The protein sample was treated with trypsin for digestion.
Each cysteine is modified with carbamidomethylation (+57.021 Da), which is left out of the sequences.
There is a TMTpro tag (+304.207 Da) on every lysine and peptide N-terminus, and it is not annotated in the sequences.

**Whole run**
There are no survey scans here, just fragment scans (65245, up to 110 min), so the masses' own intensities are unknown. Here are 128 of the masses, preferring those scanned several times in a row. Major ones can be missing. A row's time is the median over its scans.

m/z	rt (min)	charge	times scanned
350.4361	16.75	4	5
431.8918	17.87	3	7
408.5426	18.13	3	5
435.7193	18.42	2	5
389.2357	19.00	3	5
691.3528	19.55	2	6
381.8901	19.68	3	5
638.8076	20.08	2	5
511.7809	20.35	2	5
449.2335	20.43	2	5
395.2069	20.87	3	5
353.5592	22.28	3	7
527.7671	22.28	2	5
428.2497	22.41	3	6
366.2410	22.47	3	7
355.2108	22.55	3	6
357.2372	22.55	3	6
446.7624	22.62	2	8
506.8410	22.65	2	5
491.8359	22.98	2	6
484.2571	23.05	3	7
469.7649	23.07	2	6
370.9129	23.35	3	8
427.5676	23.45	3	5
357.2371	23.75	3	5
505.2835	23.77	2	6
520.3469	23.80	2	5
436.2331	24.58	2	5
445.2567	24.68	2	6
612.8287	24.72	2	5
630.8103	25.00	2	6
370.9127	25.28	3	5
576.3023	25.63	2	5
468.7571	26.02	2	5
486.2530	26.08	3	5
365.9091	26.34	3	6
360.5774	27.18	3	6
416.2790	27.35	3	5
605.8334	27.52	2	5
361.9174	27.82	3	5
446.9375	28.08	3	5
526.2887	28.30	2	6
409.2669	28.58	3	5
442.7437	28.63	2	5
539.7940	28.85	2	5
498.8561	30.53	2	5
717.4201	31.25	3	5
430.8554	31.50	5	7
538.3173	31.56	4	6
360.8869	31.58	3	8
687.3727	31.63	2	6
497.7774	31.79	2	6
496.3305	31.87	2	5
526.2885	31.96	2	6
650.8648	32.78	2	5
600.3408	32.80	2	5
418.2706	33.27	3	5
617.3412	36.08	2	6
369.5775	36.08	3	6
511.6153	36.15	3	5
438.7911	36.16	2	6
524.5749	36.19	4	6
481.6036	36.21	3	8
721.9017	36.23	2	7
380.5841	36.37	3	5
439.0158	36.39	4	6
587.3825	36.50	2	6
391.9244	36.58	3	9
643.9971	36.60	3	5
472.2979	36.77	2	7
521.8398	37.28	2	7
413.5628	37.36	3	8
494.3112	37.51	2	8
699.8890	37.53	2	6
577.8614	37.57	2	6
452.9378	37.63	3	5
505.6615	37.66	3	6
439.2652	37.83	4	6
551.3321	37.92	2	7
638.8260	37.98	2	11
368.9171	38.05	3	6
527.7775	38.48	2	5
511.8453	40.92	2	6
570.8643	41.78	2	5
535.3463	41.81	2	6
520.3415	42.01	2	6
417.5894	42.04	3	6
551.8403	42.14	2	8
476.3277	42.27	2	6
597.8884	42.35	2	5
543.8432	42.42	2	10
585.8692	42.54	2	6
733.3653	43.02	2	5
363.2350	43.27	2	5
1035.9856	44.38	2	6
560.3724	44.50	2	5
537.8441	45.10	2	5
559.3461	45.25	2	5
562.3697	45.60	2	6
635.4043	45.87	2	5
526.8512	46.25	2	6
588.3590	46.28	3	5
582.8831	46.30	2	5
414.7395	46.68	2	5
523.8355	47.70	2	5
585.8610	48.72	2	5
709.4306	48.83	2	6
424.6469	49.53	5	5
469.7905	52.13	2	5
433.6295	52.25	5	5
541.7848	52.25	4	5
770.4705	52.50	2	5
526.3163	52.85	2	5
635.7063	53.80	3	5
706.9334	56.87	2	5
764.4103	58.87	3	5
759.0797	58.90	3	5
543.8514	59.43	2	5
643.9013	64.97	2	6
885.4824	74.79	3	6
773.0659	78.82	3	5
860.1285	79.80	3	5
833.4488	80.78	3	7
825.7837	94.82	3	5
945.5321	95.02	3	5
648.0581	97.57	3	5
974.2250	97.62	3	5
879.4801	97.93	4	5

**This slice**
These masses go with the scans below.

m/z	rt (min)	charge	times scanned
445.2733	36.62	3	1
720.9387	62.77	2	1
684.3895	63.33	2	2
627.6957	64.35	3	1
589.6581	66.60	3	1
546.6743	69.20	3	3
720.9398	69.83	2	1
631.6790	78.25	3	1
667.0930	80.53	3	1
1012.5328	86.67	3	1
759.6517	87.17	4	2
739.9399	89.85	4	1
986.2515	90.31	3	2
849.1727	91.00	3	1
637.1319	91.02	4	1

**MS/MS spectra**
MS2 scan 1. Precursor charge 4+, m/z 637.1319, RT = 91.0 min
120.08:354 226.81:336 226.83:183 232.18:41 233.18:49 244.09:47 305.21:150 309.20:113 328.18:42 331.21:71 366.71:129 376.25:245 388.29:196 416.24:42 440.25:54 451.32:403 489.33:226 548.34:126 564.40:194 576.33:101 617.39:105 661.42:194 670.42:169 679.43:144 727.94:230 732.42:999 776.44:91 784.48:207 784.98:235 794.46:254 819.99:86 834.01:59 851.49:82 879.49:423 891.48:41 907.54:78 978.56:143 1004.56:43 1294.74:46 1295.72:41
Peak labels: y1 at 451.32, y2 at 564.40, y3 at 679.43, y4 at 794.46, y5 at 907.54, y6++ at 670.42, y7++ at 727.94, y8++ at 784.48, y9++ at 834.01, b1 at 376.25, b2 at 489.33, b3 at 617.39, b4 at 732.42, b5 at 879.49, b6 at 978.56, b9++ at 819.99, y3-H2O at 661.42, y3-H2O++ at 331.21, y4-H2O at 776.44, a5 at 851.49, QD internal at 244.09, VID internal at 328.18, DK internal at 548.34, immonium F at 120.08, cleaved tag at 305.21, y8++ iso1 at 784.98
Possible identities:
1) ALQDFVIDKIDDLK	99%

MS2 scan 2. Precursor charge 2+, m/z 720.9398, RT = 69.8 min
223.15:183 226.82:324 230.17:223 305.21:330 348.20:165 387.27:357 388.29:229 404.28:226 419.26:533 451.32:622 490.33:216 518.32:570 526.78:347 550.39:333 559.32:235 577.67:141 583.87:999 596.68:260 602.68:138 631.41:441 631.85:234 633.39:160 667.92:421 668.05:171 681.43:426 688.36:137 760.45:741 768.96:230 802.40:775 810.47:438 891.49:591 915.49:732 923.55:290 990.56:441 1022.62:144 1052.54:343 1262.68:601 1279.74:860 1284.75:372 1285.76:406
Peak labels: y1 at 451.32, y2 at 550.39, y3 at 681.43, y4 at 810.47, y5 at 923.55, y6 at 1022.62, b1 at 419.26, b2 at 518.32, b3 at 631.41, b4 at 760.45, b5 at 891.49, b6 at 990.56, a2 at 490.33, cleaved tag at 305.21
Possible identities:
1) NVIEMVK	65%
2) NVLEMVK	35%

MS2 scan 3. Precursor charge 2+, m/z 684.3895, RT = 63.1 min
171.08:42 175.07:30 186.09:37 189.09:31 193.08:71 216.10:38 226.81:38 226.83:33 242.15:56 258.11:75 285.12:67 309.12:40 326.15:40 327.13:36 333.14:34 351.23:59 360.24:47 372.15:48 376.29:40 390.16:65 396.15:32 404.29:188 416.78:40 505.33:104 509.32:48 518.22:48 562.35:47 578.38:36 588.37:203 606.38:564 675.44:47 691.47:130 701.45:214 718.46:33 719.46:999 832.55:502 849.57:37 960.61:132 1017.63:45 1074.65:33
Peak labels: y2 at 193.08, b1 at 404.29, b2 at 505.33, b3 at 606.38, b4 at 719.46, b5 at 832.55, b6 at 960.61, b7 at 1017.63, b8 at 1074.65, y2-H2O at 175.07, y4-H2O at 333.14, y5-H2O at 390.16, y6-H2O at 518.22, b3-H2O at 588.37, b4-H2O at 701.45, a1 at 376.29, a3 at 578.38, a4 at 691.47, TS-H2O internal at 171.08, QG internal at 186.09, TS internal at 189.09, GGT internal at 216.10, IQ internal at 242.15
Possible identities:
1) VTTIIQGGTSS	99%

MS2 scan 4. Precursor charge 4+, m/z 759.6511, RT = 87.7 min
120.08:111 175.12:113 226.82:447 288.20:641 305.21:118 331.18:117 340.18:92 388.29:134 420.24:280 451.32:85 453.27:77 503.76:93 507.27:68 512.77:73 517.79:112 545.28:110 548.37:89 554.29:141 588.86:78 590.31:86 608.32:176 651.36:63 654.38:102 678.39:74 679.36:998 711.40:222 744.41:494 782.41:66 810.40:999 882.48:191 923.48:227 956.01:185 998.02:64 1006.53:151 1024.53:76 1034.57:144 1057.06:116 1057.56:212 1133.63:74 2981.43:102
Peak labels: y1 at 175.12, y2 at 288.20, y6 at 744.41, y7++ at 588.86, y8++ at 654.38, y9++ at 711.40, y12++ at 882.48, y13++ at 956.01, y14++ at 1006.53, y15++ at 1057.06, b1 at 420.24, b2 at 507.27, b3 at 608.32, b4 at 679.36, b5 at 810.40, b6 at 923.48, b7 at 1024.53, y14-NH3++ at 998.02, b3-H2O at 590.31, a4 at 651.36, a5 at 782.41, NMK internal at 678.39, immonium F at 120.08, cleaved tag at 305.21, y15++ iso1 at 1057.56
Possible identities:
1) N[+0.9840]STAMLTTFNEVNMKPIMDLR	99%

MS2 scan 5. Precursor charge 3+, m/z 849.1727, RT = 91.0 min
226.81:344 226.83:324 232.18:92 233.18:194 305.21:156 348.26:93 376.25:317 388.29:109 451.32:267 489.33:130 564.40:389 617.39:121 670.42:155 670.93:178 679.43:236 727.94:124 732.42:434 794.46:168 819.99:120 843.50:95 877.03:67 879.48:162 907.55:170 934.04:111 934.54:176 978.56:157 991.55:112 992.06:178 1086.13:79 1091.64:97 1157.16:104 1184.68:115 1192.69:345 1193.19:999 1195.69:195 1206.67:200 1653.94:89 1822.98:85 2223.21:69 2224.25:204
Same neutral mass as scan 1, in a different charge state and at about the same time. The peaks in common include scan 1's b9++, y1, y2, y3, y4, y5, y6++ and y7++.
Peak labels: y1 at 451.32, y2 at 564.40, y3 at 679.43, y4 at 794.46, y5 at 907.55, y6++ at 670.42, y7++ at 727.94, b1 at 376.25, b2 at 489.33, b3 at 617.39, b4 at 732.42, b5 at 879.48, b6 at 978.56, b7 at 1091.64, b8 at 1206.67, b9++ at 819.99, b11++ at 934.04, b12++ at 991.55, a1 at 348.26, p-NH3+++ at 843.50, cleaved tag at 305.21, y6++ iso1 at 670.93, b11++ iso1 at 934.54, b12++ iso1 at 992.06
Possible identities:
1) ALQDFVIDKIDDLK	99%

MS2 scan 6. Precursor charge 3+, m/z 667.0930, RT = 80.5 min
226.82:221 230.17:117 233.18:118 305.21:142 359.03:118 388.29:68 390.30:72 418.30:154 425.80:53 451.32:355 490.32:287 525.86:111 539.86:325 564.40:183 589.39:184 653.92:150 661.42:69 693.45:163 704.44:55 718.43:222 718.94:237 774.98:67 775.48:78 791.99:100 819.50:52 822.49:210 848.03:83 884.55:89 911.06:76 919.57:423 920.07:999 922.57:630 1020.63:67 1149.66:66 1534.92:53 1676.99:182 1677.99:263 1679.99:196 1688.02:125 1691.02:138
Peak labels: y1 at 451.32, y2 at 564.40, y3 at 693.45, y4 at 822.49, y6 at 1020.63, y7 at 1149.66, b1 at 418.30, b2++ at 425.80, b3++ at 490.32, b4++ at 539.86, b5++ at 589.39, b6++ at 653.92, b7++ at 718.43, b8++ at 774.98, a1 at 390.30, p-NH3+++ at 661.42, cleaved tag at 305.21, b7++ iso1 at 718.94, b8++ iso1 at 775.48
Possible identities:
1) LKEVVEELK	99%

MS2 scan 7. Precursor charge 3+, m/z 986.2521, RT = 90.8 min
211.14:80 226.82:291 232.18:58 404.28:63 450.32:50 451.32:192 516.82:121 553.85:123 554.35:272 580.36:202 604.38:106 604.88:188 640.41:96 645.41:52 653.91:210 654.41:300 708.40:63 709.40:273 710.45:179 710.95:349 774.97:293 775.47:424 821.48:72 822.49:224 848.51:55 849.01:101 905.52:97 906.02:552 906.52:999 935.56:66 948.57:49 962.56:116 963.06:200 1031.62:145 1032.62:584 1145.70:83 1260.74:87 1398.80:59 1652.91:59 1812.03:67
Peak labels: y1 at 451.32, y2 at 580.36, y3 at 709.40, y4 at 822.49, y6 at 1032.62, y6++ at 516.82, y7 at 1145.70, y8 at 1260.74, b1 at 404.28, b5++ at 554.35, b6++ at 604.88, b7++ at 654.41, b8++ at 710.95, b9++ at 775.47, b10++ at 849.01, b11 at 1812.03, b11++ at 906.52, b12++ at 963.06, b7-H2O++ at 645.41, LP internal at 211.14
Possible identities:
1) VKVGDTVIEFDLPLLEEK	99%

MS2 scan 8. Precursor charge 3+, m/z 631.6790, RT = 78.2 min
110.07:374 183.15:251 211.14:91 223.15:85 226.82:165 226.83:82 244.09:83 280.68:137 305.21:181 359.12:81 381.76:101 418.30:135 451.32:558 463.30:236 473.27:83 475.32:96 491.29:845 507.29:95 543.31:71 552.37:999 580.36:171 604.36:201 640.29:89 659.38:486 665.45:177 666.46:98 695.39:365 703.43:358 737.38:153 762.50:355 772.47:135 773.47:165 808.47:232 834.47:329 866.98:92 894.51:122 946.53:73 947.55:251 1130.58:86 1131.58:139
Peak labels: y7 at 894.51, b1 at 418.30, b2 at 475.32, b4 at 737.38, immonium H at 110.07, cleaved tag at 305.21
Possible identities:
1) LGM[+15.9949]DYVDILQIHR	90%
Probable second peptide in the scan: LGEVMLHIDEK/3 at m/z 631.36, with y1 at 451.32, y2 at 580.36, b3 at 604.36, y3 at 695.39, b4 at 703.43, y4 at 808.47, b5 at 834.47, b6 at 947.55

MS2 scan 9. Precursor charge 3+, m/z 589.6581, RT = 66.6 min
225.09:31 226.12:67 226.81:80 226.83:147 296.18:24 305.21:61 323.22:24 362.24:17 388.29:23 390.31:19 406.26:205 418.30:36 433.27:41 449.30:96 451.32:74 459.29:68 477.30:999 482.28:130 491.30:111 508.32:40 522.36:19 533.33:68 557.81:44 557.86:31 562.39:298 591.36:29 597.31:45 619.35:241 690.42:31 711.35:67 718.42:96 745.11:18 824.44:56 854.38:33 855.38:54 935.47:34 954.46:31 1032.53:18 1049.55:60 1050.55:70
Peak labels: y4 at 482.28, y5 at 597.31, y6 at 711.35, y7 at 824.44, y9 at 1049.55, b1 at 491.30, b2 at 619.35, b3 at 718.42, y8-NH3 at 935.47, y9-NH3 at 1032.53, a2 at 591.36, a3 at 690.42, cleaved tag at 305.21, y9 iso1 at 1050.55
Possible identities:
1) WQVPQLNN[+0.9840]GIHR	99%

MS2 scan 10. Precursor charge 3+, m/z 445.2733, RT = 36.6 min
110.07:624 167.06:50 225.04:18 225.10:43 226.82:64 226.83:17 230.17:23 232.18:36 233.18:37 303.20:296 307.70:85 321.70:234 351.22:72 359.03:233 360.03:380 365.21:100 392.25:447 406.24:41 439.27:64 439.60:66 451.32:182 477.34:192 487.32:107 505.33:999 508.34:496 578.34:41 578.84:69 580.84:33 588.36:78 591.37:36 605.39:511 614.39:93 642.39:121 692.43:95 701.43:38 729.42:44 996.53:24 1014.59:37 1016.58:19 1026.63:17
Peak labels: y1 at 451.32, y2 at 508.34, y3 at 605.39, y3++ at 303.20, y4 at 692.43, b1 at 392.25, b2 at 505.33, b3 at 642.39, b3++ at 321.70, b4 at 729.42, b4++ at 365.21, y3-NH3 at 588.36, y5-H2O++ at 406.24, b2-H2O at 487.32, a2 at 477.34, a3 at 614.39, a4 at 701.43, p-H2O+++ at 439.27, HS internal at 225.10, immonium H at 110.07, p-H2O+++ iso1 at 439.60
Possible identities:
1) SLHSPGK	99%

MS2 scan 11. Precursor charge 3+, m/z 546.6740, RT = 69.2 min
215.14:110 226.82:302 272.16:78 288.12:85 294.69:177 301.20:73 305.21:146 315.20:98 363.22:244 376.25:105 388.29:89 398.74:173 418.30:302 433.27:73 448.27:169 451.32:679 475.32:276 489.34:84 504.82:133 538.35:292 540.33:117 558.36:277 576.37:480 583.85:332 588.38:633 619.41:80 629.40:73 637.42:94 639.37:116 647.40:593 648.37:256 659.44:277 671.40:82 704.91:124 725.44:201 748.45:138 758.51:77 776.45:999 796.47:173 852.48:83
Peak labels: y1 at 451.32, y2 at 538.35, y3 at 637.42, b1 at 418.30, b3 at 659.44, b4 at 758.51, y3-H2O at 619.41, y4-H2O at 748.45, cleaved tag at 305.21
Possible identities:
1) IQLVNEVSK	99%
Probable second peptide in the scan: LGTAEIESALVAHHK/4 at m/z 546.82, with b2 at 475.32, b3 at 576.37, y2 at 588.38, b4 at 647.40, y3 at 725.44, b5 at 776.45, y4 at 796.47

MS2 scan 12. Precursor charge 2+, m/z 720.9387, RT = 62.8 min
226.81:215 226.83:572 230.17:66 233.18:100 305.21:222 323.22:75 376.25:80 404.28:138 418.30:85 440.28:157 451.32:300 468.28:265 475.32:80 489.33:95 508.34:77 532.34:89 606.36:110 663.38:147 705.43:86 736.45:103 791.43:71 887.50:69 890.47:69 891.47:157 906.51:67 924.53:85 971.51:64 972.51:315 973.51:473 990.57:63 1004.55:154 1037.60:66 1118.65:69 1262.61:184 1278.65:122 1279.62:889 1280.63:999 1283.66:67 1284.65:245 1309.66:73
Peak labels: y1 at 451.32, y4 at 736.45, y7 at 1037.60, b1 at 404.28, b2 at 475.32, b3 at 606.36, b4 at 705.43, b7 at 990.57, cleaved tag at 305.21
Possible identities:
1) VAMVGEVK	90%

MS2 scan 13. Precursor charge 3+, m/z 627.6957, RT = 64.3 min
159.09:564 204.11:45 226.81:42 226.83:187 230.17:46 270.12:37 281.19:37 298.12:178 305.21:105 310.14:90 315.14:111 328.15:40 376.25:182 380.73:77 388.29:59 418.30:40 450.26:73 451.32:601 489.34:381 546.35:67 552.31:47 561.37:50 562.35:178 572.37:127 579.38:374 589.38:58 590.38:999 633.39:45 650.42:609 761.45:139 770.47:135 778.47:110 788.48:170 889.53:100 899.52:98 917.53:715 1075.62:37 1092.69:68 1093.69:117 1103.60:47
Peak labels: y1 at 451.32, y2 at 579.38, y3 at 650.42, y4 at 778.47, b1 at 376.25, b2 at 489.34, b3 at 590.38, b5 at 788.48, b6 at 917.53, b7 at 1103.60, y2-H2O at 561.37, y2-NH3 at 562.35, y3-NH3 at 633.39, y4-NH3 at 761.45, b3-H2O at 572.37, b5-H2O at 770.47, b6-H2O at 899.52, a6 at 889.53, a7 at 1075.62, PTE-H2O internal at 310.14, WQ internal at 315.14, PTE internal at 328.15, immonium W at 159.09, cleaved tag at 305.21
Possible identities:
1) ALTPTEWQAQK	99%

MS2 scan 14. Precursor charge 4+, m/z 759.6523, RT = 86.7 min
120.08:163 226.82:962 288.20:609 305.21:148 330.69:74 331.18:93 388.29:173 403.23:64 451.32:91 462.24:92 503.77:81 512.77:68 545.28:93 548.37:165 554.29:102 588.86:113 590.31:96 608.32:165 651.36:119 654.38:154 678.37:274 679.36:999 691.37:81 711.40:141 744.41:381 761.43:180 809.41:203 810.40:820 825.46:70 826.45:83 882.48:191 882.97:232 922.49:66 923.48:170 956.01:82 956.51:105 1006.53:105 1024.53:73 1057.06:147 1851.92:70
Same precursor as scan 4. Shared peaks include that scan's y6, y7++, y8++, y9++, y12++, y13++, y14++ and y15++.
Peak labels: y2 at 288.20, y3 at 403.23, y6 at 744.41, y7++ at 588.86, y8++ at 654.38, y9++ at 711.40, y11++ at 825.46, y12++ at 882.48, y13++ at 956.01, y14++ at 1006.53, y15++ at 1057.06, b3 at 608.32, b4 at 679.36, b5 at 810.40, b6 at 923.48, b7 at 1024.53, b3-H2O at 590.31, a4 at 651.36, immonium F at 120.08, cleaved tag at 305.21, y12++ iso1 at 882.97, y13++ iso1 at 956.51
Possible identities:
1) N[+0.9840]STAMLTTFNEVNMKPIMDLR	95%

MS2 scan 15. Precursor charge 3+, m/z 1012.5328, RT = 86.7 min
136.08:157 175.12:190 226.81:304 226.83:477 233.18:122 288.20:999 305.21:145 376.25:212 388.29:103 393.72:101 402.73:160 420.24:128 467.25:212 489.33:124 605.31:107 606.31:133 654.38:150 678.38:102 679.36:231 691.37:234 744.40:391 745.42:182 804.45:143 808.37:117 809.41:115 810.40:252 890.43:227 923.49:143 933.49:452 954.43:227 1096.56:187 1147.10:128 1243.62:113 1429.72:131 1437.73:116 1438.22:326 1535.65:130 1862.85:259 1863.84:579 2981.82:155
The same neutral mass as scan 4, in a different charge state. The peaks in common include that scan's b1, b4, b5, b6, y1, y2, y6 and y8++.
Peak labels: y1 at 175.12, y2 at 288.20, y6 at 744.40, y8++ at 654.38, b1 at 420.24, b4 at 679.36, b5 at 810.40, b6 at 923.49, cleaved tag at 305.21
Possible identities:
1) N[+0.9840]STAMLTTFNEVNMKPIMDLR	90%

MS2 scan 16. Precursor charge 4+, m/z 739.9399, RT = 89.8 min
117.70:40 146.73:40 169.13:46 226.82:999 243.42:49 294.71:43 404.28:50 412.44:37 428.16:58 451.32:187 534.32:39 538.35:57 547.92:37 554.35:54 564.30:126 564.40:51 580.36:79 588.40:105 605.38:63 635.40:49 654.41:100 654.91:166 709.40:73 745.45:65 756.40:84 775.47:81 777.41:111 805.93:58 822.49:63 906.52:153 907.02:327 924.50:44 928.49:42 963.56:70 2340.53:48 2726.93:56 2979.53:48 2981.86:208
The same neutral mass as scan 7, at another charge. Recurring here: scan 7's b5++, b7++, b9++, b11++, y1, y2, y3 and y4.
Peak labels: y1 at 451.32, y2 at 580.36, y3 at 709.40, y4 at 822.49, b1 at 404.28, b5++ at 554.35, b7++ at 654.41, b9++ at 775.47, b11++ at 906.52, b11++ iso1 at 907.02
Possible identities:
1) VKVGDTVIEFDLPLLEEK	99%

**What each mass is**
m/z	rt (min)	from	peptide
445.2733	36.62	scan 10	SLHSPGK
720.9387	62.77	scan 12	VAMVGEVK
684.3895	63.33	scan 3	VTTIIQGGTSS
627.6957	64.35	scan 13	ALTPTEWQAQK
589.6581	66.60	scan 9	WQVPQLNN[+0.9840]GIHR
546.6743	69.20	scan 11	IQLVNEVSK
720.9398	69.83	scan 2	NVIEMVK (I or L uncertain)
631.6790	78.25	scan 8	LGM[+15.9949]DYVDILQIHR
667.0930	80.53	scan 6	LKEVVEELK
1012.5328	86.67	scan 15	N[+0.9840]STAMLTTFNEVNMKPIMDLR
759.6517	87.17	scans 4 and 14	N[+0.9840]STAMLTTFNEVNMKPIMDLR
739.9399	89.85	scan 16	VKVGDTVIEFDLPLLEEK
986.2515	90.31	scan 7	VKVGDTVIEFDLPLLEEK
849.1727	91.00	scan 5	ALQDFVIDKIDDLK
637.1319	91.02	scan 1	ALQDFVIDKIDDLK